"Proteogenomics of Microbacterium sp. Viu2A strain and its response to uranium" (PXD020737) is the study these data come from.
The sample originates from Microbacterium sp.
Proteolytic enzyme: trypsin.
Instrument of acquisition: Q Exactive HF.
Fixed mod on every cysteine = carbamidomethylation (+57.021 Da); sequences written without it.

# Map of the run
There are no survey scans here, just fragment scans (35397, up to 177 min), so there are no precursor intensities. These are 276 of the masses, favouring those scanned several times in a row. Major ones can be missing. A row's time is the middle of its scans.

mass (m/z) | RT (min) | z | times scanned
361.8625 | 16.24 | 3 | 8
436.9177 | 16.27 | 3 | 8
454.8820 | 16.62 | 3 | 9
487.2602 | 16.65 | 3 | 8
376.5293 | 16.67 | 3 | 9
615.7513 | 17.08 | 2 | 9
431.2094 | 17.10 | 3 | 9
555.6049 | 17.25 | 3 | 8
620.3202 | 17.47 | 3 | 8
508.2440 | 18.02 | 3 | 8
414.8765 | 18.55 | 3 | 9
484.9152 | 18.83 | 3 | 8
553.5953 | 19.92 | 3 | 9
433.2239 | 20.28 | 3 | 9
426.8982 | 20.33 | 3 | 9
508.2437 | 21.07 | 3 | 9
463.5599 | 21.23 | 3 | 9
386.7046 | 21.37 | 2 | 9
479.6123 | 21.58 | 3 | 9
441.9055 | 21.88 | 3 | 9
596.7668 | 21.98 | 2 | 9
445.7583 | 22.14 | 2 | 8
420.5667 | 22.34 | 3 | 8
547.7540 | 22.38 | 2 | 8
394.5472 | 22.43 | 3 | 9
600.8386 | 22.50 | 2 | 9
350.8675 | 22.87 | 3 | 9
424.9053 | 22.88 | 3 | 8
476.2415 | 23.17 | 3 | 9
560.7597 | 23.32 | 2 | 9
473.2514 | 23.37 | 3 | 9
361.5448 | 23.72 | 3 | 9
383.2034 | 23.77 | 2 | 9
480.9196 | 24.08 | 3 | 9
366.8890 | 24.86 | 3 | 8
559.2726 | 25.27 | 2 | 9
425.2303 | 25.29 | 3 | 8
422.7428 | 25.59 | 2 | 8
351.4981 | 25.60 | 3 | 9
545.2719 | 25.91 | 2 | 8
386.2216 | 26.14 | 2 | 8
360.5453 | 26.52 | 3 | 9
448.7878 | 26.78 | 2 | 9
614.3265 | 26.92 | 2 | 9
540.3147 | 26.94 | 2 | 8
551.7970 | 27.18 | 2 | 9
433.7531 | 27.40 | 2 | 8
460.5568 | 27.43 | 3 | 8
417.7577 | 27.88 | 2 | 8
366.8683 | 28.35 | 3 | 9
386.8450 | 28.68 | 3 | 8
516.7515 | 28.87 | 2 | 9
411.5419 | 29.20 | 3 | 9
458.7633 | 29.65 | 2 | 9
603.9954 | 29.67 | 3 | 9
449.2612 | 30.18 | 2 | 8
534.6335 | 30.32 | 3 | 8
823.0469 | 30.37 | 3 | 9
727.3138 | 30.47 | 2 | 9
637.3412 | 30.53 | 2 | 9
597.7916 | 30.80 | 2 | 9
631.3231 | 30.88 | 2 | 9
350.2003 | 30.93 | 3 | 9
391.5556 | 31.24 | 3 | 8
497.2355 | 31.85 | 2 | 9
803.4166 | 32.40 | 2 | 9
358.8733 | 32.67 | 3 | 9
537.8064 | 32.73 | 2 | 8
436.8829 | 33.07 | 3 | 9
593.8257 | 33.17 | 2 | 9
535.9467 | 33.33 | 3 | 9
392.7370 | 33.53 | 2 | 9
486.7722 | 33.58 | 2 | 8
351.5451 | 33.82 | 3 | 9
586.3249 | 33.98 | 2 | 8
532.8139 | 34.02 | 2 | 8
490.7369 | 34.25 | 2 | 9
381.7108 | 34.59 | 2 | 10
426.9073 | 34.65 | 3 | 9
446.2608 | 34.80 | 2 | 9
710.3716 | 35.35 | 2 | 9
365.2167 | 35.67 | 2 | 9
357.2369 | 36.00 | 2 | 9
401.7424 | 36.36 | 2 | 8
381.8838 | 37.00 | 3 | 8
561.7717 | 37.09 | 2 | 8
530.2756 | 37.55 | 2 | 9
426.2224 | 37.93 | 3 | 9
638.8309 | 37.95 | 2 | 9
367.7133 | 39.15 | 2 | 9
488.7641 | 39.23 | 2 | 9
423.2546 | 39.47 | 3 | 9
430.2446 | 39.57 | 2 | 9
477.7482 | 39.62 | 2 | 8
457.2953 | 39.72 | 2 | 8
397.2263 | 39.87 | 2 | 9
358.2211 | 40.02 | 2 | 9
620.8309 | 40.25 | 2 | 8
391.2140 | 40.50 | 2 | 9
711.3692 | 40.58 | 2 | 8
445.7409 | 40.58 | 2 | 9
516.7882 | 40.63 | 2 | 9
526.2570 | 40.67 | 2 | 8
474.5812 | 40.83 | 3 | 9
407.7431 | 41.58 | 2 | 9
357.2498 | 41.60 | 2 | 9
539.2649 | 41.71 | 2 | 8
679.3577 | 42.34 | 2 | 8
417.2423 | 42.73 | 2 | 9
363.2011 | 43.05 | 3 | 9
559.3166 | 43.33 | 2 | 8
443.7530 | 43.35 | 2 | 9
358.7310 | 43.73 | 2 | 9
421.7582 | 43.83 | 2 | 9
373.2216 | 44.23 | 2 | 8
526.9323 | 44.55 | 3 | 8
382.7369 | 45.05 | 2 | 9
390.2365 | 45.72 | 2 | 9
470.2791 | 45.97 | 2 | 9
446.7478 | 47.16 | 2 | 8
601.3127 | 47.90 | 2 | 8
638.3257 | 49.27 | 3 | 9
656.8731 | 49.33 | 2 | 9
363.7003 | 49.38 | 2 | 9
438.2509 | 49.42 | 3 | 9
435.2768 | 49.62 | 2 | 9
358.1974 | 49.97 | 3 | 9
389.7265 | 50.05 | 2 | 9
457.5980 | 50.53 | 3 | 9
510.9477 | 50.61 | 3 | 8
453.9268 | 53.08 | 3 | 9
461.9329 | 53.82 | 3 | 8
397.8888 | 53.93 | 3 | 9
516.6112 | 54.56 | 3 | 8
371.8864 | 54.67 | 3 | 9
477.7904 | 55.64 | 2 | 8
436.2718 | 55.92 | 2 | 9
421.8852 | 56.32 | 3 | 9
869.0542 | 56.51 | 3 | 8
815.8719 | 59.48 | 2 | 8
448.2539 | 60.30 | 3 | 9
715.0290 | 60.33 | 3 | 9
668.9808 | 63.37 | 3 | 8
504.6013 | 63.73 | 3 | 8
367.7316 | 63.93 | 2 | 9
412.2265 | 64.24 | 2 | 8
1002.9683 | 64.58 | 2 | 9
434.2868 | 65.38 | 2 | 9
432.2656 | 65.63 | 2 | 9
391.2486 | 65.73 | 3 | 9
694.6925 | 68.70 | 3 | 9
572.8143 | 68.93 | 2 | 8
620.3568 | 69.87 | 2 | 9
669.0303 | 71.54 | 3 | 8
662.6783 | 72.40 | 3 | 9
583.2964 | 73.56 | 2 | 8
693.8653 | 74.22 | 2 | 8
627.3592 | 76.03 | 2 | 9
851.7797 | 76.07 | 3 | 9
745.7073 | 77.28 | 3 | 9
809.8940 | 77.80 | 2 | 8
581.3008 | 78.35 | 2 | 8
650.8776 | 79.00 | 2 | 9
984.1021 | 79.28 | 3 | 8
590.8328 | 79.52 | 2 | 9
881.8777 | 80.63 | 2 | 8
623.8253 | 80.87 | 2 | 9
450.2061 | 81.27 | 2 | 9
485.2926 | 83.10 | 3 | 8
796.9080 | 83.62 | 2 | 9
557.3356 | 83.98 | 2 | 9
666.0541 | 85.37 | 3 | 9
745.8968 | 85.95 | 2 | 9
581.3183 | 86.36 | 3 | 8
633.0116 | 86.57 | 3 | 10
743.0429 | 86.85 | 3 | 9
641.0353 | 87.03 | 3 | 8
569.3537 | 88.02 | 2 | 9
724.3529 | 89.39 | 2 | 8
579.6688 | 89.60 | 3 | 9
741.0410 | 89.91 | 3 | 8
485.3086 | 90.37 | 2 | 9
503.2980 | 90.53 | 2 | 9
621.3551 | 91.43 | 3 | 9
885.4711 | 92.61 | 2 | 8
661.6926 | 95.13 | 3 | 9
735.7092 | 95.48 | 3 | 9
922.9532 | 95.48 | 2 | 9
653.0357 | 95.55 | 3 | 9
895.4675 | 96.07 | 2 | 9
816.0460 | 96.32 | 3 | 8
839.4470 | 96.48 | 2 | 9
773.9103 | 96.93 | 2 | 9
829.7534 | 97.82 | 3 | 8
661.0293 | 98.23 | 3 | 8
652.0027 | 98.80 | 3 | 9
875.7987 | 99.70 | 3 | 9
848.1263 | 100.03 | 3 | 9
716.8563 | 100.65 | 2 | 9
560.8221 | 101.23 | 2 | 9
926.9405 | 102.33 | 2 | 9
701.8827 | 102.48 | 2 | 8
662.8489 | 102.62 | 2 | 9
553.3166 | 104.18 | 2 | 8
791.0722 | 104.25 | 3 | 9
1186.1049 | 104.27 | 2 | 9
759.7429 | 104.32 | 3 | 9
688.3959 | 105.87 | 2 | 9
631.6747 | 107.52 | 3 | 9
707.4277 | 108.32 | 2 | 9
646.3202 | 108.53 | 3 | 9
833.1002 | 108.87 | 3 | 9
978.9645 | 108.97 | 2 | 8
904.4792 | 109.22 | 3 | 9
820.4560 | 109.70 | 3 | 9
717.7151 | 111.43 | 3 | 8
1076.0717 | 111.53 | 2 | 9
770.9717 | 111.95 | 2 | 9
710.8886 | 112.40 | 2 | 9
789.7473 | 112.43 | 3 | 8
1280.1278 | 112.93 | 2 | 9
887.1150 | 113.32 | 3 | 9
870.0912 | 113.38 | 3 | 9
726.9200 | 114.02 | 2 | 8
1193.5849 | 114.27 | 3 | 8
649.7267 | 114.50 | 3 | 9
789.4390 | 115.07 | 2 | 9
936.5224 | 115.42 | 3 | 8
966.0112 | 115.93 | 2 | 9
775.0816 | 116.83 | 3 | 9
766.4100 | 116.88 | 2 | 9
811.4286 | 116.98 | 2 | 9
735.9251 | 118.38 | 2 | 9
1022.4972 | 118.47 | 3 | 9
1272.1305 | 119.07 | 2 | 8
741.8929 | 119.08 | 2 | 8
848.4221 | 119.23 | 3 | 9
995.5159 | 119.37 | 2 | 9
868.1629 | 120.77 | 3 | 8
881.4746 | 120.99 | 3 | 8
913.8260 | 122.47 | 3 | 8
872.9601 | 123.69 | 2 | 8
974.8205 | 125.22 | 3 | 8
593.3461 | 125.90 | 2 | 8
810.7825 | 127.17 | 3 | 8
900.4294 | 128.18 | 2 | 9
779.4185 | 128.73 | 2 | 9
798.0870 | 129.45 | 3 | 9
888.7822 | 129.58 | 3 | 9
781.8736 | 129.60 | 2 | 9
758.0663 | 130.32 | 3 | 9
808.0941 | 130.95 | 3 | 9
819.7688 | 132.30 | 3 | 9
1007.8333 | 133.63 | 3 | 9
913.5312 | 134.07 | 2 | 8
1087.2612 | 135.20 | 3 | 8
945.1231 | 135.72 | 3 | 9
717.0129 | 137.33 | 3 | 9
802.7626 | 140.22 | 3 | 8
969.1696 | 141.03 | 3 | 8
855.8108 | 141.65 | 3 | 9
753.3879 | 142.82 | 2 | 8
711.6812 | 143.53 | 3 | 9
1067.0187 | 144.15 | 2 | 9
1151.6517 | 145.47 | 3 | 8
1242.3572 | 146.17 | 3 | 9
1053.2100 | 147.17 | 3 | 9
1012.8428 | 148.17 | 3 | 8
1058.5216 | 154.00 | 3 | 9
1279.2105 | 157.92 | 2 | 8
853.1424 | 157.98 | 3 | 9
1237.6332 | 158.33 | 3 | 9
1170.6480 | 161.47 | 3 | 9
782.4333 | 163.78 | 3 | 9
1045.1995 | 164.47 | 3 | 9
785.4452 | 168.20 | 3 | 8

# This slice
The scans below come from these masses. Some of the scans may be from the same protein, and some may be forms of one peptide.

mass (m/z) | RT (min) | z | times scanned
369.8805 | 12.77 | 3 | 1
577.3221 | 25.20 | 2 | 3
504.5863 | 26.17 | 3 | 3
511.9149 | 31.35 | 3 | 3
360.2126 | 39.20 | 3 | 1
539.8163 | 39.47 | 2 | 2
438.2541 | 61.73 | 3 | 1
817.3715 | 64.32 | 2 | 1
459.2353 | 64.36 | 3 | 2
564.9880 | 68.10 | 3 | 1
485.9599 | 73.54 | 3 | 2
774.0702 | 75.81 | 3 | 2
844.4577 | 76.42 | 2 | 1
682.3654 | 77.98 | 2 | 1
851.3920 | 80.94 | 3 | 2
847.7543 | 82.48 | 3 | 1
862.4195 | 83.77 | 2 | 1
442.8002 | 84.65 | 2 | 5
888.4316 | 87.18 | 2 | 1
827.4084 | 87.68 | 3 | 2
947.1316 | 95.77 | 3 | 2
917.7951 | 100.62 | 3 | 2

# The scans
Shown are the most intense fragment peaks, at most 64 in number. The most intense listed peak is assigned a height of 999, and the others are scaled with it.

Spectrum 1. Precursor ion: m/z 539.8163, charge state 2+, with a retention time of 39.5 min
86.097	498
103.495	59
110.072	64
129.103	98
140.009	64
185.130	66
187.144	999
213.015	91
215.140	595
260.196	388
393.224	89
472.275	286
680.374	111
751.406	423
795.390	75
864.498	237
Proposed sequence: TLIAAHPDLK (prob. 99%)
Ion assignments:
86.097	498	imm L/I
103.495	59	?
110.072	64	imm H
129.103	98	y_1-H2O
140.009	64	?
185.130	66	IA internal
187.144	999	a_2
213.015	91	?
215.140	595	b_2
260.196	388	y_2
393.224	89	IAAH internal
472.275	286	y_4
680.374	111	y_6
751.406	423	y_7
795.390	75	?
864.498	237	y_8

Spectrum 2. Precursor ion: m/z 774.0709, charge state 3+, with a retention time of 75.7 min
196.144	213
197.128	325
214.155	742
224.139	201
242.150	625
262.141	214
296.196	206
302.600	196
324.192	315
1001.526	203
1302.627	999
Proposed sequence: QLVADGVVVHPGPDALQYAQDK (prob. 60%)
Ion assignments:
196.144	213	?
197.128	325	?
214.155	742	a_2
224.139	201	b_2-H2O
242.150	625	b_2
262.141	214	y_2
296.196	206	?
302.600	196	?
324.192	315	b_3-NH3
1001.526	203	b_10-NH3
1302.627	999	y_12

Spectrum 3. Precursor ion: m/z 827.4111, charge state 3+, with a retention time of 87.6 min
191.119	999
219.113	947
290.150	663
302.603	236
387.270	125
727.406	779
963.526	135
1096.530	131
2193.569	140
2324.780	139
Proposed sequence: AFAADVDVVTFDHEHVPQDVLR (prob. 60%)
Ion assignments:
191.119	999	a_2
219.113	947	b_2
290.150	663	b_3
302.603	236	?
387.270	125	y_3
727.406	779	y_6
963.526	135	y_8
1096.530	131	?
2193.569	140	?
2324.780	139	?

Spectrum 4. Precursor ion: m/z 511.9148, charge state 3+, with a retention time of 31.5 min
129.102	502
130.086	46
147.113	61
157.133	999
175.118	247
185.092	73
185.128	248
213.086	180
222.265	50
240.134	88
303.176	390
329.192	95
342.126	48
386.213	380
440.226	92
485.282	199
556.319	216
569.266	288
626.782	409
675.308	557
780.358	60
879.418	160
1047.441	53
Proposed sequence: ALPDEEGARYEQR (prob. 99%)
Ion assignments:
129.102	502	?
130.086	46	?
147.113	61	?
157.133	999	a_2
175.118	247	y_1
185.092	73	PD-CO internal
185.128	248	b_2
213.086	180	PD internal
222.265	50	?
240.134	88	?
303.176	390	y_2
329.192	95	?
342.126	48	PDE internal
386.213	380	?
440.226	92	y_7++
485.282	199	?
556.319	216	?
569.266	288	y_9++
626.782	409	y_10++
675.308	557	y_11++
780.358	60	?
879.418	160	?
1047.441	53	?

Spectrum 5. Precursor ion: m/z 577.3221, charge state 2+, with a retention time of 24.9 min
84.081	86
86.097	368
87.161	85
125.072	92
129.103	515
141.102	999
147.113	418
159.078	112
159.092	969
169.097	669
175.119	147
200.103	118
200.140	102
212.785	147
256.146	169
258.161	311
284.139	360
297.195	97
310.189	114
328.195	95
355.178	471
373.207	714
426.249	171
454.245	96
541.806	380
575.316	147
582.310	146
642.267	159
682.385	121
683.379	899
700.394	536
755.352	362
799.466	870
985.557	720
Proposed sequence: APWVQAKPEK (prob. 99%)
Ion assignments:
84.081	86	imm K-NH3
86.097	368	?
87.161	85	?
125.072	92	?
129.103	515	y_1-H2O
141.102	999	a_2
147.113	418	y_1
159.078	112	?
159.092	969	imm W
169.097	669	b_2
175.119	147	?
200.103	118	QA internal
200.140	102	AK internal
212.785	147	?
256.146	169	PW-CO internal
258.161	311	?
284.139	360	PW internal
297.195	97	AKP internal
310.189	114	?
328.195	95	?
355.178	471	b_3
373.207	714	y_3
426.249	171	a_4
454.245	96	b_4
541.806	380	y_9++
575.316	147	?
582.310	146	b_5
642.267	159	?
682.385	121	y_6-H2O
683.379	899	y_6-NH3
700.394	536	y_6
755.352	362	?
799.466	870	y_7
985.557	720	y_8

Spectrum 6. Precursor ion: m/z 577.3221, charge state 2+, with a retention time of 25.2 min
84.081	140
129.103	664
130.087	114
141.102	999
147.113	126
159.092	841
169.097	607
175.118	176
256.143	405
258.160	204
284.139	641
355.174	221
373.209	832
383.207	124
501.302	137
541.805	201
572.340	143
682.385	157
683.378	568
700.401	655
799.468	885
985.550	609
The same precursor as scan 5 and at about the same time. The peaks in common include scan 5's b_2, b_3, y_1, y_3, y_6, y_7, y_8 and y_9++.
Proposed sequence: APWVQAKPEK (prob. 99%)
Ion assignments:
84.081	140	imm K-NH3
129.103	664	y_1-H2O
130.087	114	y_1-NH3
141.102	999	a_2
147.113	126	y_1
159.092	841	imm W
169.097	607	b_2
175.118	176	?
256.143	405	PW-CO internal
258.160	204	?
284.139	641	PW internal
355.174	221	b_3
373.209	832	y_3
383.207	124	PWV internal
501.302	137	y_4
541.805	201	y_9++
572.340	143	y_5
682.385	157	y_6-H2O
683.378	568	y_6-NH3
700.401	655	y_6
799.468	885	y_7
985.550	609	y_8

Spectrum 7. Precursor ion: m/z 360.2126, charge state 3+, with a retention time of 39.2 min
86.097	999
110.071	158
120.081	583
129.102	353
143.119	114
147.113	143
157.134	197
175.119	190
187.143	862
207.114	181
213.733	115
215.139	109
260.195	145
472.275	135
The same neutral mass as scan 1, at another charge and at about the same time. Recurring here: that scan's b_2, y_2 and y_4.
Proposed sequence: TLIAAHPDLK (prob. 90%)
Ion assignments:
86.097	999	imm L/I
110.071	158	imm H
120.081	583	?
129.102	353	y_1-H2O
143.119	114	?
147.113	143	y_1
157.134	197	?
175.119	190	?
187.143	862	a_2
207.114	181	?
213.733	115	?
215.139	109	b_2
260.195	145	y_2
472.275	135	y_4

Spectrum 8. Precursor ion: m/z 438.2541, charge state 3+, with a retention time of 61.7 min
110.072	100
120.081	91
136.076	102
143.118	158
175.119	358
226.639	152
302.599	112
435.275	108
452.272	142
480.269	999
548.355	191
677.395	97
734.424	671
Proposed sequence: SRVHVGEIFLR (prob. 99%)
Ion assignments:
110.072	100	imm H
120.081	91	imm F
136.076	102	?
143.118	158	?
175.119	358	y_1
226.639	152	?
302.599	112	?
435.275	108	y_3
452.272	142	a_4
480.269	999	b_4
548.355	191	y_4
677.395	97	y_5
734.424	671	y_6

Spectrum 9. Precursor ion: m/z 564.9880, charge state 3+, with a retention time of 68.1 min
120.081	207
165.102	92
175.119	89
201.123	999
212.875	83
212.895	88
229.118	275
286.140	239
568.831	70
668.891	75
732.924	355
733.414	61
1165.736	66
Proposed sequence: DLGASLGVGGHLTALRR (prob. 90%)
Ion assignments:
120.081	207	?
165.102	92	?
175.119	89	y_1
201.123	999	a_2
212.875	83	?
212.895	88	?
229.118	275	b_2
286.140	239	b_3
568.831	70	y_11++
668.891	75	y_13++
732.924	355	y_15++
733.414	61	?
1165.736	66	?

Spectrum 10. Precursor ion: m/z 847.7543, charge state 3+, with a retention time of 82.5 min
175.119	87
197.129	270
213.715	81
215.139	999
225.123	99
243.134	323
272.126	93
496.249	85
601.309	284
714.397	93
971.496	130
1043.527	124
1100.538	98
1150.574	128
Proposed sequence: EIVDGIIDSRDEIDEQITTHSR (prob. 90%)
Ion assignments:
175.119	87	y_1
197.129	270	?
213.715	81	?
215.139	999	a_2
225.123	99	b_2-H2O
243.134	323	b_2
272.126	93	VDG internal
496.249	85	b_5-H2O
601.309	284	y_5
714.397	93	y_6
971.496	130	y_8
1043.527	124	?
1100.538	98	y_19++
1150.574	128	?

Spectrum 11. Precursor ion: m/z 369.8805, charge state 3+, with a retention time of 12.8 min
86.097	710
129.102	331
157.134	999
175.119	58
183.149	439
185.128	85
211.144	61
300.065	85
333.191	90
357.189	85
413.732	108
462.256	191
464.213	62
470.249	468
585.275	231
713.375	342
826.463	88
Proposed sequence: AIPLKDHGTR (prob. 99%)
Ion assignments:
86.097	710	imm L/I
129.102	331	?
157.134	999	a_2
175.119	58	y_1
183.149	439	IP-CO internal
185.128	85	b_2
211.144	61	IP internal
300.065	85	?
333.191	90	y_3
357.189	85	y_6++
413.732	108	y_7++
462.256	191	y_8++
464.213	62	?
470.249	468	y_4
585.275	231	y_5
713.375	342	y_6
826.463	88	y_7

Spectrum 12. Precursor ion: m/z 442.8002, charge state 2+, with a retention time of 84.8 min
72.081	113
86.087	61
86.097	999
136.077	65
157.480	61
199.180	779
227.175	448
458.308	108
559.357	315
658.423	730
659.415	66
Proposed sequence: LLVTLLGR (prob. 80%); or LIVTLLGR (prob. 10%)
Ion assignments (best match):
72.081	113	imm V
86.087	61	?
86.097	999	imm L/I
136.077	65	?
157.480	61	?
199.180	779	a_2
227.175	448	b_2
458.308	108	y_4
559.357	315	y_5
658.423	730	y_6
659.415	66	?

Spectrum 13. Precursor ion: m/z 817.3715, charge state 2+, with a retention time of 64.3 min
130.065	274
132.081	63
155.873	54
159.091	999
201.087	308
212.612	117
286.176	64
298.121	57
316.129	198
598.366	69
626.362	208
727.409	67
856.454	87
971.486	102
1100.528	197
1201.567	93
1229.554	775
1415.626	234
Proposed sequence: RTPASITEDEEWEA (prob. 99%)
Ion assignments:
130.065	274	?
132.081	63	?
155.873	54	?
159.091	999	imm W
201.087	308	y_2-H2O
212.612	117	?
286.176	64	?
298.121	57	EW-H2O internal
316.129	198	EW internal
598.366	69	a_6
626.362	208	b_6
727.409	67	b_7
856.454	87	b_8
971.486	102	b_9
1100.528	197	b_10
1201.567	93	a_11
1229.554	775	b_11
1415.626	234	b_12

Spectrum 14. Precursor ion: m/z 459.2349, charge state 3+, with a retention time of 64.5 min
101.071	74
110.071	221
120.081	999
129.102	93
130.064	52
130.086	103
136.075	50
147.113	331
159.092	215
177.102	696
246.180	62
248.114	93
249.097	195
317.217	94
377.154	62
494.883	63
Proposed sequence: GFQHQFWQAVK (prob. 90%)
Ion assignments:
101.071	74	imm Q
110.071	221	imm H
120.081	999	imm F
129.102	93	y_1-H2O
130.064	52	?
130.086	103	y_1-NH3
136.075	50	?
147.113	331	y_1
159.092	215	imm W
177.102	696	a_2
246.180	62	y_2
248.114	93	?
249.097	195	?
317.217	94	y_3
377.154	62	?
494.883	63	?

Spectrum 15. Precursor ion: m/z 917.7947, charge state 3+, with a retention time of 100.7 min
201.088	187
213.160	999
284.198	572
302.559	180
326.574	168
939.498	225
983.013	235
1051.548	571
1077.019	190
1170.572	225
Proposed sequence: VLAEGEGMSAGLAATAVGDYRDLETVR (prob. 60%)
Ion assignments:
201.088	187	AE internal
213.160	999	b_2
284.198	572	b_3
302.559	180	?
326.574	168	?
939.498	225	y_18++
983.013	235	y_19++
1051.548	571	y_8
1077.019	190	y_21++
1170.572	225	?

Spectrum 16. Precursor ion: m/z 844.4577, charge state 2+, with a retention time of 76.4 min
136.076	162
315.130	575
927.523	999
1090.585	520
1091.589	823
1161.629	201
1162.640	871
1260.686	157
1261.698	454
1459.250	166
Proposed sequence: AGGEIVAYPVVETVQR (prob. 90%)
Ion assignments:
136.076	162	imm Y
315.130	575	b_4
927.523	999	y_8
1090.585	520	y_9
1091.589	823	?
1161.629	201	y_10
1162.640	871	?
1260.686	157	y_11
1261.698	454	?
1459.250	166	?

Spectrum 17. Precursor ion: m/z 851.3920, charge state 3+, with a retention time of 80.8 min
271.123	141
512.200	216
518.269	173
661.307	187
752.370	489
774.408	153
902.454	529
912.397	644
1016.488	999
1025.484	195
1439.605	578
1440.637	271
Proposed sequence: MRFPELQNPPSDDICYATQNR (prob. 90%)
Ion assignments:
271.123	141	b_2-NH3
512.200	216	PPSDD internal
518.269	173	y_4
661.307	187	b_5
752.370	489	y_6
774.408	153	b_6
902.454	529	b_7
912.397	644	y_7
1016.488	999	b_8
1025.484	195	y_8
1439.605	578	y_12
1440.637	271	?

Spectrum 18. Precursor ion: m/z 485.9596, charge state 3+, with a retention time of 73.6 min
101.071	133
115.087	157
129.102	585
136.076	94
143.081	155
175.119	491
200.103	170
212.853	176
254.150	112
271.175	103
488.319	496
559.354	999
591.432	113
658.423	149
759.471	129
Proposed sequence: VKNNLQTVASLLR (prob. 90%)
Ion assignments:
101.071	133	imm Q
115.087	157	?
129.102	585	?
136.076	94	?
143.081	155	?
175.119	491	y_1
200.103	170	?
212.853	176	?
254.150	112	?
271.175	103	y_2-NH3
488.319	496	y_4
559.354	999	y_5
591.432	113	?
658.423	149	y_6
759.471	129	y_7

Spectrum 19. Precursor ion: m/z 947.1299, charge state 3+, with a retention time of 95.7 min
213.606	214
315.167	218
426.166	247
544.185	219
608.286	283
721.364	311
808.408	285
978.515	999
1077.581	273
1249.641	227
Proposed sequence: AKDIPVVYFDAPCNGDVGLSLSATDSK (prob. 90%)
Ion assignments:
213.606	214	?
315.167	218	b_3
426.166	247	YFD internal
544.185	219	PCNGD internal
608.286	283	y_6
721.364	311	?
808.408	285	y_8
978.515	999	y_10
1077.581	273	y_11
1249.641	227	y_13

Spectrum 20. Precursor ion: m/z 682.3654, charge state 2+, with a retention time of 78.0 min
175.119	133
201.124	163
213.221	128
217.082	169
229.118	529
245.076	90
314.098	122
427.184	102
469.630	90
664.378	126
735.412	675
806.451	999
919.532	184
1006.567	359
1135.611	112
Proposed sequence: LDESLAANYVIR (prob. 99%)
Ion assignments:
175.119	133	y_1
201.124	163	a_2
213.221	128	?
217.082	169	ES internal
229.118	529	b_2
245.076	90	DE internal
314.098	122	?
427.184	102	b_4-H2O
469.630	90	?
664.378	126	y_5
735.412	675	y_6
806.451	999	y_7
919.532	184	y_8
1006.567	359	y_9
1135.611	112	y_10

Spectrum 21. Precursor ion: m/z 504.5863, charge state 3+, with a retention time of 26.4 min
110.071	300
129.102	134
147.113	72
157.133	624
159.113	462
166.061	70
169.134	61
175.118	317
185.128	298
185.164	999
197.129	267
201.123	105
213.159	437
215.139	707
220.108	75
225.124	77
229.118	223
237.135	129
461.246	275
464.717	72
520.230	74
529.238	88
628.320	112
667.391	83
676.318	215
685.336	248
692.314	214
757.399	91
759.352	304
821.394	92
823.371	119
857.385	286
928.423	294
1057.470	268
Proposed sequence: IVEIEAGDSHSQAR (prob. 99%)
Ion assignments:
110.071	300	imm H
129.102	134	?
147.113	72	?
157.133	624	?
159.113	462	?
166.061	70	?
169.134	61	?
175.118	317	y_1
185.128	298	?
185.164	999	a_2
197.129	267	?
201.123	105	VE-CO internal
213.159	437	b_2
215.139	707	?
220.108	75	?
225.124	77	?
229.118	223	VE internal
237.135	129	?
461.246	275	y_4
464.717	72	y_9++
520.230	74	y_10-H2O++
529.238	88	y_10++
628.320	112	?
667.391	83	?
676.318	215	?
685.336	248	y_6
692.314	214	?
757.399	91	?
759.352	304	?
821.394	92	?
823.371	119	?
857.385	286	y_8
928.423	294	y_9
1057.470	268	y_10

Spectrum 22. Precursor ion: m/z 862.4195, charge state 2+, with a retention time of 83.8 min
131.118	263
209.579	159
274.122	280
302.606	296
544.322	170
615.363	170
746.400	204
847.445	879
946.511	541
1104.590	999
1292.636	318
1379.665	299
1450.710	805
Proposed sequence: LCASGMSAVTMAAQAVR (prob. 99%)
Ion assignments:
131.118	263	?
209.579	159	?
274.122	280	b_2
302.606	296	?
544.322	170	y_5
615.363	170	y_6
746.400	204	y_7
847.445	879	y_8
946.511	541	y_9
1104.590	999	y_11
1292.636	318	y_13
1379.665	299	y_14
1450.710	805	y_15

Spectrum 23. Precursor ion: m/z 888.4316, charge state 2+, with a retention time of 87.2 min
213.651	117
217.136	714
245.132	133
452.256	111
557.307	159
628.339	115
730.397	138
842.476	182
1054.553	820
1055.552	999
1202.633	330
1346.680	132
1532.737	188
Proposed sequence: MIADGSFPDLTAPTSPR (prob. 90%)
Ion assignments:
213.651	117	?
217.136	714	a_2
245.132	133	b_2
452.256	111	?
557.307	159	y_5
628.339	115	y_6
730.397	138	?
842.476	182	y_8
1054.553	820	y_10
1055.552	999	y_10 13C
1202.633	330	?
1346.680	132	?
1532.737	188	?

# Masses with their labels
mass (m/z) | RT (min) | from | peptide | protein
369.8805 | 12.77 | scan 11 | AIPLKDHGTR | histidine kinase (A0AAD3X433)
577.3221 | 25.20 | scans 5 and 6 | APWVQAKPEK | Putative beta-ketoadipyl-CoA thiolase (A0A4Y4B8Z9)
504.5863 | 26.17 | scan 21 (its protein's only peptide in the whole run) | IVEIEAGDSHSQAR | DUF4307 domain-containing protein (A0AAD3ZZ93) (rests on one peptide)
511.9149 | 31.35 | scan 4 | ALPDEEGARYEQR | SDR family oxidoreductase (A0AAD3X0M5)
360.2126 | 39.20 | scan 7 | TLIAAHPDLK | ABC transporter substrate-binding protein (A0ACD4B5K0)
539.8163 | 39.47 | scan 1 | TLIAAHPDLK | ABC transporter substrate-binding protein (A0ACD4B5K0)
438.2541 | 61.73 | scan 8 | SRVHVGEIFLR | SDR family oxidoreductase (A0AAD3X0M5)
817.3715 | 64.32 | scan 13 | RTPASITEDEEWEA | DUF4097 domain-containing protein (A0AAD3X0Q0)
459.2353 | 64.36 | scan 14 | GFQHQFWQAVK | ABC transporter substrate-binding protein (A0ACD4B5K0)
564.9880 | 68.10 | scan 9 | DLGASLGVGGHLTALRR | truB
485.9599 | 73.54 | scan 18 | VKNNLQTVASLLR | histidine kinase (A0AAD3X433)
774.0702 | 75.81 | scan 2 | QLVADGVVVHPGPDALQYAQDK (uncertain) | purK, if the peptide is right
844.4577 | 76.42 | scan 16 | AGGEIVAYPVVETVQR | purK
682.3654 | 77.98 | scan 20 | LDESLAANYVIR | DUF4097 domain-containing protein (A0AAD3X0Q0)
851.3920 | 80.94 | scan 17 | MRFPELQNPPSDDICYATQNR | 4-hydroxy-3-methylbut-2-enyl diphosphate reductase (A0ACD4B2R6)
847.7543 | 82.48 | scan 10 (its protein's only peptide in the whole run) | EIVDGIIDSRDEIDEQITTHSR | nusB (rests on one peptide)
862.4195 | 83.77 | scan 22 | LCASGMSAVTMAAQAVR | Putative beta-ketoadipyl-CoA thiolase (A0A4Y4B8Z9)
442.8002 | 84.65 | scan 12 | LLVTLLGR (I or L uncertain) | Putative beta-ketoadipyl-CoA thiolase (A0A4Y4B8Z9)
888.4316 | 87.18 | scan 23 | MIADGSFPDLTAPTSPR | histidine kinase (A0AAD3X433)
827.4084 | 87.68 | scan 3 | AFAADVDVVTFDHEHVPQDVLR (uncertain) | purK, if the peptide is right
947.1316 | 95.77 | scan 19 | AKDIPVVYFDAPCNGDVGLSLSATDSK | ABC transporter substrate-binding protein (A0ACD4B5K0)
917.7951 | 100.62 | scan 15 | VLAEGEGMSAGLAATAVGDYRDLETVR (uncertain) | purK, if the peptide is right

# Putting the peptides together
- Scans 1, 7, 14 and 19: 3 peptides of ABC transporter substrate-binding protein (NMQ05_16040, A0ACD4B5K0, Microbacterium maritypicum). These scans cover residues 52-62, 124-150 and 221-230 of its 332 residues.
- Scans 4 and 8: 2 peptides of SDR family oxidoreductase (F6W70_10895, A0AAD3X0M5, Microbacterium maritypicum). These scans cover residues 148-158 and 460-472 of its 514 residues.
- Scans 5, 6, 12 and 22: 3 peptides of Putative beta-ketoadipyl-CoA thiolase (MLI01_12680, A0A4Y4B8Z9, Microbacterium maritypicum). These scans cover residues 90-106, 124-133 and 361-368 of its 396 residues.
- Scans 11, 18 and 23: 3 peptides of histidine kinase (F6W70_06040, A0AAD3X433, Microbacterium maritypicum). These scans cover residues 159-175, 262-271 and 305-317 of its 494 residues.
- Scans 13 and 20: 2 peptides of DUF4097 domain-containing protein (F6W70_11815, A0AAD3X0Q0, Microbacterium maritypicum). These scans cover residues 206-217 and 266-279 of its 279 residues.